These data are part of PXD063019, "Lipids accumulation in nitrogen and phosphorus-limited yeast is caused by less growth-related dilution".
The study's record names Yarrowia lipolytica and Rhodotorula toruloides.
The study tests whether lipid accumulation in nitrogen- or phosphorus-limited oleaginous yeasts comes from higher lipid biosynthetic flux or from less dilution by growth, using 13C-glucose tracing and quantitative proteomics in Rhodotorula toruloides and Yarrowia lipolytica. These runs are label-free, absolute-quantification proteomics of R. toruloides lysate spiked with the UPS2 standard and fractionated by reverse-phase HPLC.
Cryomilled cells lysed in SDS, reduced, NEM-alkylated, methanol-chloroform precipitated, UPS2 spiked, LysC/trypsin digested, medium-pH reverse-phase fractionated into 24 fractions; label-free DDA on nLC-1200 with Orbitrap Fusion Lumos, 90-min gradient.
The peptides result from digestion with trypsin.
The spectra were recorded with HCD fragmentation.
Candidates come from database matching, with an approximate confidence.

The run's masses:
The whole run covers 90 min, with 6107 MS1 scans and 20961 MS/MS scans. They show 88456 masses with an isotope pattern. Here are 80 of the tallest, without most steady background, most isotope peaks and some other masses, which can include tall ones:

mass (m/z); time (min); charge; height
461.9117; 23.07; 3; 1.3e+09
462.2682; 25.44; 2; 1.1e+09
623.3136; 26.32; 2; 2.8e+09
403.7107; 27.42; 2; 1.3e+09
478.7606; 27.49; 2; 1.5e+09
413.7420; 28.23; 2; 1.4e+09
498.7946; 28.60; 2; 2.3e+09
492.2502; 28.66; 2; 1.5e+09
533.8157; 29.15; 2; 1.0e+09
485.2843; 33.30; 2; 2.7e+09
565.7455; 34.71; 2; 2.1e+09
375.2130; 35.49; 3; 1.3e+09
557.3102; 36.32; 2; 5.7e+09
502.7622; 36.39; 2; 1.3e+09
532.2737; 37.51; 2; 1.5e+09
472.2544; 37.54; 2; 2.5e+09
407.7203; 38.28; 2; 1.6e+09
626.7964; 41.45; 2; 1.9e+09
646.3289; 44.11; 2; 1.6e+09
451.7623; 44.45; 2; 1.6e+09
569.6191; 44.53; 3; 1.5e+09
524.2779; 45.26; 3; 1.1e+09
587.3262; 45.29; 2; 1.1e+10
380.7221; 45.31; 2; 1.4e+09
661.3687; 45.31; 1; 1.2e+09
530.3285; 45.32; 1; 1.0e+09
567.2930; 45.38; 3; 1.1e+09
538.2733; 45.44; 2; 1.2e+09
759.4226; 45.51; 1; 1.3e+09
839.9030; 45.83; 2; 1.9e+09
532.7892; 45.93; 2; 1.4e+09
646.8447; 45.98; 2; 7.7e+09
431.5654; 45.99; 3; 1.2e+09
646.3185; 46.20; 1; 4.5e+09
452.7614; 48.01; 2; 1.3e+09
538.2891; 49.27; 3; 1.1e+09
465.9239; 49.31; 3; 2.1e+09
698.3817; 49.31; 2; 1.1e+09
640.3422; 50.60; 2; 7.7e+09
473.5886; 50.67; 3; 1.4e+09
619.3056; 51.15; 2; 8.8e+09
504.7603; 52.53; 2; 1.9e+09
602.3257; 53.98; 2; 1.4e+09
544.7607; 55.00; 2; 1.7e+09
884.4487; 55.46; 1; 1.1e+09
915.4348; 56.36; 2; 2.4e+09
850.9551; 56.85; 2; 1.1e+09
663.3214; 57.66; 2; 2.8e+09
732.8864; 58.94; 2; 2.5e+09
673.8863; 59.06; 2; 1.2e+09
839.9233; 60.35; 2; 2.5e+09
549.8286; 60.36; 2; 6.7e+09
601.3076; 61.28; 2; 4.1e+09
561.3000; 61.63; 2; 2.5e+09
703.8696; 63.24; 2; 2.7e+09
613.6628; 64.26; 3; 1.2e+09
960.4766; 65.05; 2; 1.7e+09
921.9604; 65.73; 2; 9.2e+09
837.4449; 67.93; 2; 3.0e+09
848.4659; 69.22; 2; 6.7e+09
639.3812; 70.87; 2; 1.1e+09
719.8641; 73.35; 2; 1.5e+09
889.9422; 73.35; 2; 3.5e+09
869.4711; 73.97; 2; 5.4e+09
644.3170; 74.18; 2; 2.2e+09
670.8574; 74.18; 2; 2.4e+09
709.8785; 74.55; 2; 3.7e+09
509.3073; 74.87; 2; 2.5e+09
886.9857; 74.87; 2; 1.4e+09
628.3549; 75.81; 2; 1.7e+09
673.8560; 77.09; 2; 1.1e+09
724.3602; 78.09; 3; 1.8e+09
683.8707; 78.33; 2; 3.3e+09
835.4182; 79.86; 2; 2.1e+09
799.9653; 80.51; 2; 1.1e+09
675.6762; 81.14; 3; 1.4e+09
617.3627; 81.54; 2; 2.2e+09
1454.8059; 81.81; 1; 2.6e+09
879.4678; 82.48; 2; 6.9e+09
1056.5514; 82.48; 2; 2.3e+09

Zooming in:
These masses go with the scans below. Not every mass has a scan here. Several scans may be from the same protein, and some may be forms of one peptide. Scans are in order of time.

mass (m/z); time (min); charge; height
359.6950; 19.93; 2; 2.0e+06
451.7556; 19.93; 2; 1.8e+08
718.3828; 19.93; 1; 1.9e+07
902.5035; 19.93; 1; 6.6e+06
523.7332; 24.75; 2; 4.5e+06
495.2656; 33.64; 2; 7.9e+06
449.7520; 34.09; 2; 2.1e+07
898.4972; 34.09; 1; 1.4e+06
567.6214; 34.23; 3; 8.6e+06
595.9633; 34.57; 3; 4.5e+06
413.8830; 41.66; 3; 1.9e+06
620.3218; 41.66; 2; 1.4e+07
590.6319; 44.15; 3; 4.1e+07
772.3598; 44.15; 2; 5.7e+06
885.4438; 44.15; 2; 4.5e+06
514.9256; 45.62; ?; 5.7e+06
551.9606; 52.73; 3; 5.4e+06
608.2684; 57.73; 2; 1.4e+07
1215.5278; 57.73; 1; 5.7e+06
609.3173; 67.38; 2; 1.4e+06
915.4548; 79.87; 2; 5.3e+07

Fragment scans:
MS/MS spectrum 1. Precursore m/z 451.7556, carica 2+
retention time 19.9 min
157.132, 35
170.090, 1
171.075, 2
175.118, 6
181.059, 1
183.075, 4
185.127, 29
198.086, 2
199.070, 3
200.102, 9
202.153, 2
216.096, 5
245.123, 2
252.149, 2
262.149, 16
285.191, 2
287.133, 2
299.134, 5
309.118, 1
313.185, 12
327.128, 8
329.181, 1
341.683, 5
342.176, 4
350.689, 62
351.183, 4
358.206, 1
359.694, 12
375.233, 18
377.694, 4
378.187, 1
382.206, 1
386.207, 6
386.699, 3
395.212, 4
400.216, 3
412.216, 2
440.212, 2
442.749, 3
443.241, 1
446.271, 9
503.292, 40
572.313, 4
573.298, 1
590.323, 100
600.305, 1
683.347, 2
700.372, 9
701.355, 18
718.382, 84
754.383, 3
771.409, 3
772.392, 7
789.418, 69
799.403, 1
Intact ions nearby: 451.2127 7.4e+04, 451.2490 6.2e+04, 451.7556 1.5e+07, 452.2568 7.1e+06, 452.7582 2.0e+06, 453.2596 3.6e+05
Peptide call: IAQSGALSR
Match confidence: 99%
Protein: VWFA domain-containing protein (FGENESH: predicted gene_13.211, A0A0K3CPY6)
Labelled peaks:
157.132: a2+
175.118: y1+
185.127: b2+
198.086: QS-H2O internal
200.102: AQ internal
216.096: QS internal
245.123: y2-NH3+
252.149: y5++
262.149: y2+
285.191: a3+
287.133: AQS internal
313.185: b3+
329.181: SGAL internal
350.689: y7-H2O++
351.183: y7-NH3++
358.206: y3-NH3+
359.694: y7++
375.233: y3+
382.206: b4-H2O+
386.207: y8-H2O++
386.699: y8-NH3++
395.212: y8++
400.216: b4+
440.212: b5-NH3+
442.749: p-H2O++
443.241: p-NH3++
446.271: y4+
503.292: y5+
572.313: y6-H2O+
573.298: y6-NH3+
590.323: y6+
700.372: y7-H2O+
701.355: y7-NH3+
718.382: y7+
771.409: y8-H2O+
772.392: y8-NH3+
789.418: y8+

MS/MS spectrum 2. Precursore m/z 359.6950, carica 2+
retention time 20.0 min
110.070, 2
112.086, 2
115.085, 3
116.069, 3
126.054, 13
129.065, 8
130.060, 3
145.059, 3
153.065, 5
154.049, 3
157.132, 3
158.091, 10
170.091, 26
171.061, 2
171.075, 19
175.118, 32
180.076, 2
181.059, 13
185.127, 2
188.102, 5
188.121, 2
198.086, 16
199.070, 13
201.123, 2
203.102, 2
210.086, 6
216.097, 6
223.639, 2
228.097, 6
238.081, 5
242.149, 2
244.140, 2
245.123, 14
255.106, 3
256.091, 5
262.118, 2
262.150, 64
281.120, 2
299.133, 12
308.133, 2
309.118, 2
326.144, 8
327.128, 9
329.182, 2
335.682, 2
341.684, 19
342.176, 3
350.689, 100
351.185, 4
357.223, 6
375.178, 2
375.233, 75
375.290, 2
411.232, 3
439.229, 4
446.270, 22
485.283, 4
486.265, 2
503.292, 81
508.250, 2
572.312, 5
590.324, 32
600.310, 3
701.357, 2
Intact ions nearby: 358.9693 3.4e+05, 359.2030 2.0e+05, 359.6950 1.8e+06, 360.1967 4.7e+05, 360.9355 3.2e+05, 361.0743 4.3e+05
Against scan 1, this peptide measures about 184.12 Da lighter. The two peak together, so the shorter may have broken off the longer in the ion source. Recurring here: scan 1's y1+, y2+, y3+, y4+, y5+ and y6+. Moved by the same mass: scan 1's b4+ to 216.097 (b2+ here).
Peptide call: QSGALSR
Match confidence: 99%
Protein: VWFA domain-containing protein (FGENESH: predicted gene_13.211, A0A0K3CPY6)
Labelled peaks:
112.086: imm(R-NH3)
129.065: GA internal
145.059: SG internal
157.132: AL-CO internal
158.091: y1-NH3+
175.118: y1+
185.127: AL internal
188.102: a2+
198.086: b2-H2O+
199.070: b2-NH3+
201.123: LS internal
216.097: b2+
223.639: y4++
242.149: GAL internal
244.140: y2-H2O+
245.123: a3+
255.106: b3-H2O+
256.091: b3-NH3+
262.150: y2+
326.144: b4-H2O+
327.128: b4-NH3+
329.182: SGAL internal
350.689: p-H2O++
351.185: p-NH3++
357.223: y3-H2O+
375.233: y3+
439.229: b5-H2O+
446.270: y4+
485.283: y5-H2O+
486.265: y5-NH3+
503.292: y5+
572.312: y6-H2O+
590.324: y6+

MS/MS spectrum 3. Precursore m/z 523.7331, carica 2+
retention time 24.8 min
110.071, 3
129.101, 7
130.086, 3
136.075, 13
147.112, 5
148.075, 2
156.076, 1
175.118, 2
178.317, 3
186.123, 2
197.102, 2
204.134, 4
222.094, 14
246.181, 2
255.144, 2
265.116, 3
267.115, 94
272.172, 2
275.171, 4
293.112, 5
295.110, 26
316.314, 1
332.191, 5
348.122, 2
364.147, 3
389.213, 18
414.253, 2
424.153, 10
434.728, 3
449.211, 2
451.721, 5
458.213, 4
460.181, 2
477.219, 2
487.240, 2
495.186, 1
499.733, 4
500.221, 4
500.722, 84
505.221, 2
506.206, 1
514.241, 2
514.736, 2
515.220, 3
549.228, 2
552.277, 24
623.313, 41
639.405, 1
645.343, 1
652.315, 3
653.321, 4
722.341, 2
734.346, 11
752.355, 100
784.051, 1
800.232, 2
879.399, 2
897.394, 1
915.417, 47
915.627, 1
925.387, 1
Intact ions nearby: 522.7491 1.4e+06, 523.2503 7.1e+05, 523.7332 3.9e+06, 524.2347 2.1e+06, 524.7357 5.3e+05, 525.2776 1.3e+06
Peptide call: MYEAYGGAGK
Match confidence: 99%
Protein: Alpha-mannosidase (FGENESH: predicted gene_17.6, A0A0K3CRH4)
Labelled peaks:
129.101: y1-H2O+
130.086: y1-NH3+
136.075: imm(Y)
147.112: y1+
186.123: y2-H2O+
204.134: y2+
265.116: YE-CO internal
267.115: a2+
275.171: y3+
293.112: YE internal
295.110: b2+
332.191: y4+
364.147: YEA internal
389.213: y5+
424.153: b3+
449.211: y9-H2O++
458.213: y9++
495.186: b4+
515.220: p-NH3++
552.277: y6+
623.313: y7+
734.346: y8-H2O+
752.355: y8+
915.417: y9+

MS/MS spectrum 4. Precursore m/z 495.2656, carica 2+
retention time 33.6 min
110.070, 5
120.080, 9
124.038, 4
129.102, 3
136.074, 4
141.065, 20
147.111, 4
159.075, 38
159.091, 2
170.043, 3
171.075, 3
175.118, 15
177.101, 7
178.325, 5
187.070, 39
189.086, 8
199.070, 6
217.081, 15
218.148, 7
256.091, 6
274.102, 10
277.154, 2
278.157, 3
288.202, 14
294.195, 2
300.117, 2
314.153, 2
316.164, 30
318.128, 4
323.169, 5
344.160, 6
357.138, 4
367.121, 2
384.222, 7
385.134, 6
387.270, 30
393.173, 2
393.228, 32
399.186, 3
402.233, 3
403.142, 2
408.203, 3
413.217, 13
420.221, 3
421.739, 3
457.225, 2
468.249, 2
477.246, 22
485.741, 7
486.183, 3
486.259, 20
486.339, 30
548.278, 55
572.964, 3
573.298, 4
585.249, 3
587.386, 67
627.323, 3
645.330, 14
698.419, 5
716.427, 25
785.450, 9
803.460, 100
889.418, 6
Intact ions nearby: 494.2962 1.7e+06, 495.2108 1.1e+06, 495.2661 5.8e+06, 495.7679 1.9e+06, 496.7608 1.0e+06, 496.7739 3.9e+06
Peptide call: GESETVVLR
Match confidence: 99%
Protein: Alpha-mannosidase (FGENESH: predicted gene_17.6, A0A0K3CRH4)
Labelled peaks:
159.075: a2+
175.118: y1+
187.070: b2+
189.086: ES-CO internal
199.070: ES-H2O internal
217.081: ES internal
256.091: b3-H2O+
274.102: b3+
288.202: y2+
294.195: y5++
300.117: SET-H2O internal
318.128: SET internal
385.134: b4-H2O+
387.270: y3+
393.228: y7-H2O++
402.233: y7++
403.142: b4+
486.183: b5-H2O+
486.259: p-H2O++
486.339: y4+
585.249: b6-H2O+
587.386: y5+
698.419: y6-H2O+
716.427: y6+
785.450: y7-H2O+
803.460: y7+

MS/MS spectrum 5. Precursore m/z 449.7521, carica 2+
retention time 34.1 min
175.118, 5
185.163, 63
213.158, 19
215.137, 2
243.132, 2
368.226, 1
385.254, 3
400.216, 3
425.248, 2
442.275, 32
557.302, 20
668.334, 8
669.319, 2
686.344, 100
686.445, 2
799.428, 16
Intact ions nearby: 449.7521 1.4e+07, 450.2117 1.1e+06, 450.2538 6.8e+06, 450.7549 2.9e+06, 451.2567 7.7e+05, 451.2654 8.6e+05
Peptide call: VIEDGPLR
Match confidence: 99%
Protein: Alpha-mannosidase (FGENESH: predicted gene_17.6, A0A0K3CRH4)
Labelled peaks:
175.118: y1+
185.163: a2+
213.158: b2+
215.137: IE-CO internal
243.132: IE internal
368.226: y3-NH3+
385.254: y3+
400.216: y7++
425.248: y4-NH3+
442.275: y4+
557.302: y5+
668.334: y6-H2O+
669.319: y6-NH3+
686.344: y6+
799.428: y7+

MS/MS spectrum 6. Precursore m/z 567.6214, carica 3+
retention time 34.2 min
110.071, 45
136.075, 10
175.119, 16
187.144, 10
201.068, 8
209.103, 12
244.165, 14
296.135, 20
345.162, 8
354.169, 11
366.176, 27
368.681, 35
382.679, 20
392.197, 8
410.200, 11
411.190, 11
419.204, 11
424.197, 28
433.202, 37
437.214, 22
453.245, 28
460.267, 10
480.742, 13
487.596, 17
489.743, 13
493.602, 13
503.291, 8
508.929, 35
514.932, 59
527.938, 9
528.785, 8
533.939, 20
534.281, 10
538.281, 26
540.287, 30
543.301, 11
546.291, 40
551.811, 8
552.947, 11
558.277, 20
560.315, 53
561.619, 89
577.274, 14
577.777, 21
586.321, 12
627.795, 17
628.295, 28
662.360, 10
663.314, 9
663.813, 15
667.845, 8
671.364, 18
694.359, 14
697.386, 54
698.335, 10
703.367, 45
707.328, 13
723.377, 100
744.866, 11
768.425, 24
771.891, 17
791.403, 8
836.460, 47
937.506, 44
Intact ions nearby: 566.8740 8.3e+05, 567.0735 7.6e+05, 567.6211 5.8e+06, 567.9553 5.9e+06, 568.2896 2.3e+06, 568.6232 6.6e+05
Peptide call: TGHAM(+15.99)LHTLYGQSLR
Match confidence: 99%
Protein: Succinate dehydrogenase [ubiquinone] flavoprotein subunit, mitochondrial (AAT19DRAFT_16281, A0A2T0A2W7)
Labelled peaks:
110.071: imm(H)
136.075: imm(Y)
175.119: y1+
209.103: HA internal
296.135: b3+
382.679: b7++
424.197: b8-H2O++
433.202: b8++
480.742: b9-H2O++
489.743: b9++
503.291: y4+
514.932: y13+++
528.785: y9-H2O++
533.939: y14+++
546.291: p-CH4SO+++
560.315: y5+
561.619: p-H2O+++
663.813: b12++
667.845: y11++
671.364: y12-CH4SO++
694.359: y12-H2O++
698.335: b13-H2O++
703.367: y12++
707.328: b13++
723.377: y6+
771.891: y13++
791.403: y14-H2O++
836.460: y7+
937.506: y8+

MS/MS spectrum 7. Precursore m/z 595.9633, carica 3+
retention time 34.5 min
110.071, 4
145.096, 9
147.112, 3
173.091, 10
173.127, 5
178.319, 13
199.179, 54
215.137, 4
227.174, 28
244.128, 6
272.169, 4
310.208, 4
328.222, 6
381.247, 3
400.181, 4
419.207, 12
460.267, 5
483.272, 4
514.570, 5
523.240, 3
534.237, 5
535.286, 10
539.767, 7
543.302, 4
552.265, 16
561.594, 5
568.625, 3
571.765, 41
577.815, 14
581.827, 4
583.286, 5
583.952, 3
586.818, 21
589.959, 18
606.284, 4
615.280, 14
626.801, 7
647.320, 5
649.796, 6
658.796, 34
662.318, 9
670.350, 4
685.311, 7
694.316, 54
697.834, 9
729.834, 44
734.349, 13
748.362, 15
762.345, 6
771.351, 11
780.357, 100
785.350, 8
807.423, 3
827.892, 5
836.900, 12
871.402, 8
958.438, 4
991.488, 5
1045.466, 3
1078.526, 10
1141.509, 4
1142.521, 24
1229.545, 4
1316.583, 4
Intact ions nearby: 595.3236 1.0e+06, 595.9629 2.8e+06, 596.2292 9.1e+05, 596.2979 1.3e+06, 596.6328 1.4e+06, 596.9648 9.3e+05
Peptide call: ILTAASSPSSHSIDM(+15.99)PR
Match confidence: 99%
Protein: Alpha-mannosidase (FGENESH: predicted gene_17.6, A0A0K3CRH4)
Labelled peaks:
110.071: imm(H)
145.096: TA-CO internal
173.091: TA internal
199.179: a2+
215.137: LT internal
227.174: b2+
244.128: TAA internal
272.169: y2+
310.208: b3-H2O+
328.222: b3+
381.247: b4-H2O+
419.207: y3+
523.240: y9++
534.237: y4+
539.767: y10-CH4SO++
571.765: y10++
583.286: y11-CH4SO++
589.959: p-H2O+++
615.280: y11++
626.801: y12-CH4SO++
647.320: y5+
649.796: y12-H2O++
658.796: y12++
662.318: y13-CH4SO++
670.350: y6-CH4SO+
685.311: y13-H2O++
694.316: y13++
697.834: y14-CH4SO++
729.834: y14++
734.349: y6+
748.362: y15-CH4SO++
771.351: y15-H2O++
780.357: y15++
827.892: y16-H2O++
836.900: y16++
871.402: y7+
958.438: y8+
1045.466: y9+
1078.526: y10-CH4SO+
1142.521: y10+
1229.545: y11+
1316.583: y12+

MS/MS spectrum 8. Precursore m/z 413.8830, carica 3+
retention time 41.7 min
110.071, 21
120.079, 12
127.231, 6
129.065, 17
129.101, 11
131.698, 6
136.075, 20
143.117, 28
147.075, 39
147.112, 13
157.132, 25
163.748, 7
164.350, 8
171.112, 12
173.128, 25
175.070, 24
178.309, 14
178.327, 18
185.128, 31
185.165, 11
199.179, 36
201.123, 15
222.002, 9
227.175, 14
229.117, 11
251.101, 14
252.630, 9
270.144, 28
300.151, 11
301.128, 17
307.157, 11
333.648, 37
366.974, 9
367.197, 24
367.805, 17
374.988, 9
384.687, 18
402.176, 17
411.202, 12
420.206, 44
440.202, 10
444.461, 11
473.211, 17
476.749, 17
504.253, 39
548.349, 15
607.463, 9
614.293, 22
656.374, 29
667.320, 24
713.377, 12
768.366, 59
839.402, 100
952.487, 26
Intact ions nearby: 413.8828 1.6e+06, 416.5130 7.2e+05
Peptide call: SSLLATYHYGK
Match confidence: 99%
Protein: Alpha-mannosidase (FGENESH: predicted gene_17.6, A0A0K3CRH4)
Labelled peaks:
110.071: imm(H)
129.101: y1-H2O+
136.075: imm(Y)
147.075: a2+
147.112: y1+
157.132: LA-CO internal
173.128: SL-CO internal
175.070: b2+
185.128: LA internal
199.179: LL-CO internal
201.123: SL internal
227.175: LL internal
252.630: y4++
270.144: b3-H2O+
301.128: YH internal
367.197: y3+
384.687: y6++
402.176: TYH internal
411.202: y7-H2O++
420.206: y7++
473.211: ATYH internal
476.749: y8++
504.253: y4+
667.320: y5+
768.366: y6+
839.402: y7+
952.487: y8+

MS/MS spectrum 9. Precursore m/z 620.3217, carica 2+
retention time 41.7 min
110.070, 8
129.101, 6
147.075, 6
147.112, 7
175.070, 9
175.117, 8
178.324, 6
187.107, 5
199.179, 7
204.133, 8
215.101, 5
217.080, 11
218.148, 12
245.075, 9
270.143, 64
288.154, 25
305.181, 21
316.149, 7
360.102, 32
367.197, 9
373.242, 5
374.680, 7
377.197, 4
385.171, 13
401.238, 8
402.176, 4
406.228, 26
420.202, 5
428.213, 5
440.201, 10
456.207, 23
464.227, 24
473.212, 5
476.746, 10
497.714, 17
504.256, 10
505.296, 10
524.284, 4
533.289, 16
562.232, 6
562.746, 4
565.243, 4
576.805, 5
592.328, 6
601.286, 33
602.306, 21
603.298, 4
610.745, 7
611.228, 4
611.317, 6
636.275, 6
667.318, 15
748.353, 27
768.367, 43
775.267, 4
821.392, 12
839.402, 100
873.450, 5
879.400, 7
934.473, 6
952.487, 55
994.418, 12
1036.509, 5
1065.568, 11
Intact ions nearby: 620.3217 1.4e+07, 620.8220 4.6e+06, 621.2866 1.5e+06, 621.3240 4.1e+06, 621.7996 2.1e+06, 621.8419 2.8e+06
The same neutral mass as scan 8, in a different charge state and at about the same time. Recurring here: that scan's y3+, y4+, y5+, y6+, y7+, y7++, y8+ and y8++.
Peptide call: SSLLATYHYGK
Match confidence: 99%
Protein: Alpha-mannosidase (FGENESH: predicted gene_17.6, A0A0K3CRH4)
Labelled peaks:
110.070: imm(H)
129.101: y1-H2O+
147.075: a2+
147.112: y1+
175.070: b2+
187.107: y2-NH3+
204.133: y2+
270.143: b3-H2O+
288.154: b3+
367.197: y3+
373.242: a4+
401.238: b4+
402.176: TYH internal
420.202: y7++
473.212: ATYH internal
476.746: y8++
504.256: y4+
524.284: y9-H2O++
533.289: y9++
565.243: TYHY internal
576.805: y10++
611.317: p-H2O++
667.318: y5+
768.367: y6+
821.392: y7-H2O+
839.402: y7+
873.450: b8+
934.473: y8-H2O+
952.487: y8+
1036.509: b9+
1065.568: y9+

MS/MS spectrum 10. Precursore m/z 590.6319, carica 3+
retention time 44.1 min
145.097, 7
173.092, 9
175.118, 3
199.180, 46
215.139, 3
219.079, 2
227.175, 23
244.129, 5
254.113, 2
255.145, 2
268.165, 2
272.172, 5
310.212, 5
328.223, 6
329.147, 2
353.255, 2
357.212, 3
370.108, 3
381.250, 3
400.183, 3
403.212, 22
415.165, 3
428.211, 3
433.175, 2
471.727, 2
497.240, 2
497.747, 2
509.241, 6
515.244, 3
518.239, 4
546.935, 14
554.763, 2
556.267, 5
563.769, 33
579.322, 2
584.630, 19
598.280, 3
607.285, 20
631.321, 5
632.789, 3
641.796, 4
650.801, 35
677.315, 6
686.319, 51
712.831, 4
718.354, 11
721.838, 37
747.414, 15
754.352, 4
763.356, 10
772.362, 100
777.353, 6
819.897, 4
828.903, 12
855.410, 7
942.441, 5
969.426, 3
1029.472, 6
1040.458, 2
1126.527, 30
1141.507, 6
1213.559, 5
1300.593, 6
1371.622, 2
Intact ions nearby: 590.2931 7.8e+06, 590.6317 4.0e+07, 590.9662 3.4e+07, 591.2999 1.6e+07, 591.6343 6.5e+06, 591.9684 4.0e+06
Against scan 7, this peptide measures about 15.99 Da lighter. Recurring here: that scan's b2+, b3+ and y2+. Shifted by that mass: that scan's y3+ to 403.212, y4+ to 518.239, y5+ to 631.321, y6+ to 718.354, y7+ to 855.410.
Peptide call: ILTAASSPSSHSIDMPR
Match confidence: 99%
Protein: Alpha-mannosidase (FGENESH: predicted gene_17.6, A0A0K3CRH4)
Labelled peaks:
145.097: TA-CO internal
173.092: TA internal
175.118: y1+
199.180: a2+
215.139: LT internal
227.175: b2+
244.129: TAA internal
255.145: y2-NH3+
272.172: y2+
310.212: b3-H2O+
328.223: b3+
357.212: LTAA internal
381.250: b4-H2O+
403.212: y3+
428.211: y7++
471.727: y8++
515.244: y9++
518.239: y4+
554.763: y10-H2O++
563.769: y10++
584.630: p-H2O+++
598.280: y11-H2O++
607.285: y11++
631.321: y5+
641.796: y12-H2O++
650.801: y12++
677.315: y13-H2O++
686.319: y13++
712.831: y14-H2O++
718.354: y6+
721.838: y14++
763.356: y15-H2O++
772.362: y15++
819.897: y16-H2O++
828.903: y16++
855.410: y7+
942.441: y8+
1029.472: y9+
1126.527: y10+
1213.559: y11+
1300.593: y12+
1371.622: y13+

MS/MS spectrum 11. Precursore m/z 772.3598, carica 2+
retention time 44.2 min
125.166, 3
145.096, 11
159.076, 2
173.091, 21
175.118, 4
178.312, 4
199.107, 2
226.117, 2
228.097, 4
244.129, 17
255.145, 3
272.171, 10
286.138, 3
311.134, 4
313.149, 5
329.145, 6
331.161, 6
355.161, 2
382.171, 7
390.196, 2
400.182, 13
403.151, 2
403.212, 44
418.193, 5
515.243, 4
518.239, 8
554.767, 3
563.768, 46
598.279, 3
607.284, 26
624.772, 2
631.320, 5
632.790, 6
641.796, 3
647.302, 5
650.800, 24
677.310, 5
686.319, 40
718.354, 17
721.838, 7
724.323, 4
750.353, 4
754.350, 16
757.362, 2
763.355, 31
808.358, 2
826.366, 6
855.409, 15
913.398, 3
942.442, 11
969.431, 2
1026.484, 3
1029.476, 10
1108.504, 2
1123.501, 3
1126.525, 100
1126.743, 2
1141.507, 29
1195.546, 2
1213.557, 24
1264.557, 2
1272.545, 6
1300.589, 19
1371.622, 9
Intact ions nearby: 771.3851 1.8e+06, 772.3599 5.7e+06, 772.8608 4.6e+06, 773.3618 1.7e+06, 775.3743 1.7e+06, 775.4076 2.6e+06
Relative to scan 10, the neutral mass is about 226.17 Da lighter. The two peak together, so the shorter may have broken off the longer in the ion source. The peaks in common include scan 10's y10++, y11+, y11++, y12+, y12++, y13+, y13++ and y14++.
Peptide call: TAASSPSSHSIDMPR
Match confidence: 99%
Protein: Alpha-mannosidase (FGENESH: predicted gene_17.6, A0A0K3CRH4)
Labelled peaks:
145.096: a2+
159.076: AS internal
173.091: b2+
175.118: y1+
226.117: b3-H2O+
244.129: b3+
255.145: y2-NH3+
272.171: y2+
313.149: b4-H2O+
331.161: b4+
390.196: a5+
400.182: b5-H2O+
403.212: y3+
418.193: b5+
515.243: b6+
518.239: y4+
554.767: y10-H2O++
563.768: y10++
598.279: y11-H2O++
607.284: y11++
631.320: y5+
641.796: y12-H2O++
650.800: y12++
677.310: y13-H2O++
686.319: y13++
718.354: y6+
721.838: y14++
763.355: p-H2O++
808.358: b9-H2O+
826.366: b9+
855.409: y7+
913.398: b10+
942.442: y8+
1026.484: b11+
1029.476: y9+
1123.501: b12-H2O+
1126.525: y10+
1141.507: b12+
1195.546: y11-H2O+
1213.557: y11+
1272.545: b13+
1300.589: y12+
1371.622: y13+

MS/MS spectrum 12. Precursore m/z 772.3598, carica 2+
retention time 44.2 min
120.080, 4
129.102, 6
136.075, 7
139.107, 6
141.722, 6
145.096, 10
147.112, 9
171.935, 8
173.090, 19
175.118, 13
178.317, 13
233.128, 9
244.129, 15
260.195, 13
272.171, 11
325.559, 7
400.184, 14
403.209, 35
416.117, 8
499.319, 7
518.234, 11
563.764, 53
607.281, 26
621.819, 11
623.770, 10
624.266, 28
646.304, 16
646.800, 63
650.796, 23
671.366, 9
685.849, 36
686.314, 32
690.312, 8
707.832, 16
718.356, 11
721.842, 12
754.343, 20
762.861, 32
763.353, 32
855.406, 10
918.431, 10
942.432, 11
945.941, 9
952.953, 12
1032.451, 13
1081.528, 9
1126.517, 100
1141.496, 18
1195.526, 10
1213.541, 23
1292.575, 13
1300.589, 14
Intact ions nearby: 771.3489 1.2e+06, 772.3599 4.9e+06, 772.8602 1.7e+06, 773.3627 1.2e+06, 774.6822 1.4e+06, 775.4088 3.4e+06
The same precursor as scan 11 and at about the same time. Recurring here: scan 11's y10+, y10++, y11+, y11++, y12+, y12++, y13++ and y14++.
Peptide call: TAASSPSSHSIDMPR
Match confidence: 99%
Protein: Alpha-mannosidase (FGENESH: predicted gene_17.6, A0A0K3CRH4)
Labelled peaks:
145.096: a2+
173.090: b2+
175.118: y1+
244.129: b3+
272.171: y2+
400.184: b5-H2O+
403.209: y3+
518.234: y4+
563.764: y10++
607.281: y11++
650.796: y12++
686.314: y13++
718.356: y6+
721.842: y14++
763.353: p-H2O++
855.406: y7+
942.432: y8+
1126.517: y10+
1141.496: b12+
1195.526: y11-H2O+
1213.541: y11+
1300.589: y12+

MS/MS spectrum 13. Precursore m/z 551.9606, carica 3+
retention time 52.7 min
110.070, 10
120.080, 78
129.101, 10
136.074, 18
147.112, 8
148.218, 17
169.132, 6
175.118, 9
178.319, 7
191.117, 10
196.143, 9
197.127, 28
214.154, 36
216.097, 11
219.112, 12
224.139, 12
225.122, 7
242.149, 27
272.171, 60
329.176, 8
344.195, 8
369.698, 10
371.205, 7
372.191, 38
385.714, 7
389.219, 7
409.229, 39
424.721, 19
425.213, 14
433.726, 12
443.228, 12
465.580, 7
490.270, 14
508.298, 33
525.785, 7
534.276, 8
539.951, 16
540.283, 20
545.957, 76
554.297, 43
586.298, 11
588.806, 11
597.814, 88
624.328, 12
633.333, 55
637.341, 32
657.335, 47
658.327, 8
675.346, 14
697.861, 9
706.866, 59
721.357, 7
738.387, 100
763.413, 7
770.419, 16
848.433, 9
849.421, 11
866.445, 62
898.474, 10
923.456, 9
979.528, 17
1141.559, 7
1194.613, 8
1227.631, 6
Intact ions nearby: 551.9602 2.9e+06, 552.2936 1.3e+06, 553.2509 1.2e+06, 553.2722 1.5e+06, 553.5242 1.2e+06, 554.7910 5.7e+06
Peptide call: QLFASGALQTEVHPR
Match confidence: 99%
Protein: chitin synthase (AAT19DRAFT_8908, A0A2T0AIQ8)
Labelled peaks:
110.070: imm(H)
120.080: imm(F)
175.118: y1+
191.117: FA-CO internal
214.154: a2+
216.097: ASG internal
219.112: FA internal
224.139: b2-H2O+
225.122: b2-NH3+
242.149: b2+
272.171: y2+
369.698: y6++
371.205: b3-H2O+
372.191: b3-NH3+
389.219: b3+
409.229: y3+
424.721: y7-H2O++
425.213: y7-NH3++
433.726: y7++
443.228: b4-NH3+
490.270: y8++
508.298: y4+
525.785: y9++
545.957: p-H2O+++
554.297: y10++
586.298: b6-H2O+
588.806: y11-H2O++
597.814: y11++
624.328: y12-H2O++
633.333: y12++
637.341: y5+
657.335: b7-H2O+
675.346: b7+
697.861: y13-H2O++
706.866: y13++
721.357: y6-NH3+
738.387: y6+
763.413: y14++
770.419: b8-H2O+
848.433: y7-H2O+
849.421: y7-NH3+
866.445: y7+
898.474: b9-H2O+
979.528: y8+
1194.613: y11+
1227.631: b12-H2O+

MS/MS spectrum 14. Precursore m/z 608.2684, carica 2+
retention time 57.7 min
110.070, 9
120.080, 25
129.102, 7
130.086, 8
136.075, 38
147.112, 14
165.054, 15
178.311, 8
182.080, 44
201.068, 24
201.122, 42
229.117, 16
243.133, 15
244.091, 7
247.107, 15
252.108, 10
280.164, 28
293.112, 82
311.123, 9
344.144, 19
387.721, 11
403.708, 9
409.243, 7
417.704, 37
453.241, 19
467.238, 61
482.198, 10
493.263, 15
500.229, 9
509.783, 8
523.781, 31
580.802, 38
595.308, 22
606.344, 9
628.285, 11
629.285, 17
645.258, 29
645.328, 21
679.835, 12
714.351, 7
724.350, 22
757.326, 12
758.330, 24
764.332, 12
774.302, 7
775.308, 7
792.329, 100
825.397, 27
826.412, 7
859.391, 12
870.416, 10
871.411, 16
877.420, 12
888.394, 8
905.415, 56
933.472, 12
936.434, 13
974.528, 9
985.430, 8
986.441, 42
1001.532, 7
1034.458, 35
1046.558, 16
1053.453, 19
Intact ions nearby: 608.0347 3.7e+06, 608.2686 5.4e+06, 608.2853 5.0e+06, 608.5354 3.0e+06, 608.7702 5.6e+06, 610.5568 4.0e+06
Peptide call: HNTEYFIEY
Match confidence: 99%
Protein: Succinate dehydrogenase [ubiquinone] flavoprotein subunit, mitochondrial (AAT19DRAFT_16281, A0A2T0A2W7)
Labelled peaks:
110.070: imm(H)
120.080: imm(F)
136.075: imm(Y)
182.080: y1+
252.108: b2+
293.112: y2-H2O+
311.123: y2+
482.198: b4+
645.258: b5+
764.332: a6+
775.308: b6-NH3+
792.329: b6+
877.420: a7+
888.394: b7-NH3+
905.415: b7+
1034.458: b8+

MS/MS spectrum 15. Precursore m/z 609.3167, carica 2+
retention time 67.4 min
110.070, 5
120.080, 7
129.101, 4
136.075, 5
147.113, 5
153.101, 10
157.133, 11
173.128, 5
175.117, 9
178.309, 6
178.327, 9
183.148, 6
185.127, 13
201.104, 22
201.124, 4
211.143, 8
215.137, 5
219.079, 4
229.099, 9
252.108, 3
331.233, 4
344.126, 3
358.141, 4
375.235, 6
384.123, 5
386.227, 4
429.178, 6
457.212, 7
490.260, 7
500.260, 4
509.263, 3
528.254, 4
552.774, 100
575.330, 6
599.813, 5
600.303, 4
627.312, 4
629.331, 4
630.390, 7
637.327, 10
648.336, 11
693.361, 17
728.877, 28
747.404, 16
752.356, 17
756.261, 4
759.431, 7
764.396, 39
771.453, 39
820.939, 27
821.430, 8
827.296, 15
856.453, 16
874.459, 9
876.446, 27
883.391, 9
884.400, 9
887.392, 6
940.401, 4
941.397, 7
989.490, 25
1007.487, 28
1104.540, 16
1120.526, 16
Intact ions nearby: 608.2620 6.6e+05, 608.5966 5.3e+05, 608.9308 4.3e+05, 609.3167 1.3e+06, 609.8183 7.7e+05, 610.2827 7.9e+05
Peptide call: IPMEVAMDLAK
Match confidence: 99%
Protein: VWFA domain-containing protein (FGENESH: predicted gene_13.211, A0A0K3CPY6)
Labelled peaks:
129.101: y1-H2O+
147.113: y1+
183.148: a2+
201.124: y2-NH3+
211.143: b2+
331.233: y3+
358.141: PME internal
457.212: PMEV internal
552.774: y10++
648.336: y6+
747.404: y7+
876.446: y8+
887.392: b8+
1007.487: y9+
1104.540: y10+

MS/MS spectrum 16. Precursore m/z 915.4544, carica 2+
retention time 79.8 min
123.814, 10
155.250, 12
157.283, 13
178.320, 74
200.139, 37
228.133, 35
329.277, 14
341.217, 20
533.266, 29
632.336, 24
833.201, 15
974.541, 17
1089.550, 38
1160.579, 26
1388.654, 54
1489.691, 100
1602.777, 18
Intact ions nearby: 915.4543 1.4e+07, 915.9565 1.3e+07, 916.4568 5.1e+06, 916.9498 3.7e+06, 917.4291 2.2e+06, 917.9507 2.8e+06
Peptide call: NLLTC(+125.05)ADQTIVSAEAR
Match confidence: 99%
Protein: Succinate dehydrogenase [ubiquinone] flavoprotein subunit, mitochondrial (AAT19DRAFT_16281, A0A2T0A2W7)
Labelled peaks:
200.139: a2+
228.133: b2+
341.217: b3+
533.266: y5+
632.336: y6+
1089.550: y10+
1160.579: y11+
1388.654: y12+
1489.691: y13+
1602.777: y14+

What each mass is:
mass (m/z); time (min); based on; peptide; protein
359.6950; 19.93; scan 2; QSGALSR; VWFA domain-containing protein (A0A0K3CPY6)
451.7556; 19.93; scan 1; IAQSGALSR; VWFA domain-containing protein (A0A0K3CPY6)
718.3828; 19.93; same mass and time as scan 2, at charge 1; QSGALSR; VWFA domain-containing protein (A0A0K3CPY6)
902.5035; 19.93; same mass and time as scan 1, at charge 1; IAQSGALSR; VWFA domain-containing protein (A0A0K3CPY6)
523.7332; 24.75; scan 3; MYEAYGGAGK; Alpha-mannosidase (A0A0K3CRH4)
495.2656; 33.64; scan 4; GESETVVLR; Alpha-mannosidase (A0A0K3CRH4)
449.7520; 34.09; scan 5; VIEDGPLR; Alpha-mannosidase (A0A0K3CRH4)
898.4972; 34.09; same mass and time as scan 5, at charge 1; VIEDGPLR; Alpha-mannosidase (A0A0K3CRH4)
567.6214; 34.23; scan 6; TGHAM(+15.99)LHTLYGQSLR; Succinate dehydrogenase [ubiquinone] flavoprotein subunit, mitochondrial (A0A2T0A2W7)
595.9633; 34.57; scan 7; ILTAASSPSSHSIDM(+15.99)PR; Alpha-mannosidase (A0A0K3CRH4)
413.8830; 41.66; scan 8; SSLLATYHYGK; Alpha-mannosidase (A0A0K3CRH4)
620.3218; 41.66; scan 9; SSLLATYHYGK; Alpha-mannosidase (A0A0K3CRH4)
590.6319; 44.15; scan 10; ILTAASSPSSHSIDMPR; Alpha-mannosidase (A0A0K3CRH4)
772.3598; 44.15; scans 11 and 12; TAASSPSSHSIDMPR; Alpha-mannosidase (A0A0K3CRH4)
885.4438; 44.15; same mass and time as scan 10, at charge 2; ILTAASSPSSHSIDMPR; Alpha-mannosidase (A0A0K3CRH4)
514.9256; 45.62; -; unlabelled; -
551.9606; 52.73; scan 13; QLFASGALQTEVHPR; chitin synthase (A0A2T0AIQ8)
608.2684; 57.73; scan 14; HNTEYFIEY; Succinate dehydrogenase [ubiquinone] flavoprotein subunit, mitochondrial (A0A2T0A2W7)
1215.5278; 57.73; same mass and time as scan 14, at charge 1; HNTEYFIEY; Succinate dehydrogenase [ubiquinone] flavoprotein subunit, mitochondrial (A0A2T0A2W7)
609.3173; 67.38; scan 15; IPMEVAMDLAK; VWFA domain-containing protein (A0A0K3CPY6)
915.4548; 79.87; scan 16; NLLTC(+125.05)ADQTIVSAEAR; Succinate dehydrogenase [ubiquinone] flavoprotein subunit, mitochondrial (A0A2T0A2W7)

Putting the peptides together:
- Scans 1, 2 and 15: 3 peptides of VWFA domain-containing protein (FGENESH: predicted gene_13.211, A0A0K3CPY6). These scans cover residues 211-219 and 226-236 of its 472 residues.
- Scans 3, 4, 5, 7, 8, 9, 10, 11 and 12: 6 peptides of Alpha-mannosidase (FGENESH: predicted gene_17.6, A0A0K3CRH4). These scans cover residues 842-860, 1066-1084 and 1115-1131 of its 1145 residues.
- Scans 6, 14 and 16: 3 peptides of Succinate dehydrogenase [ubiquinone] flavoprotein subunit, mitochondrial (AAT19DRAFT_16281, A0A2T0A2W7). These scans cover residues 185-208 and 560-575 of its 717 residues.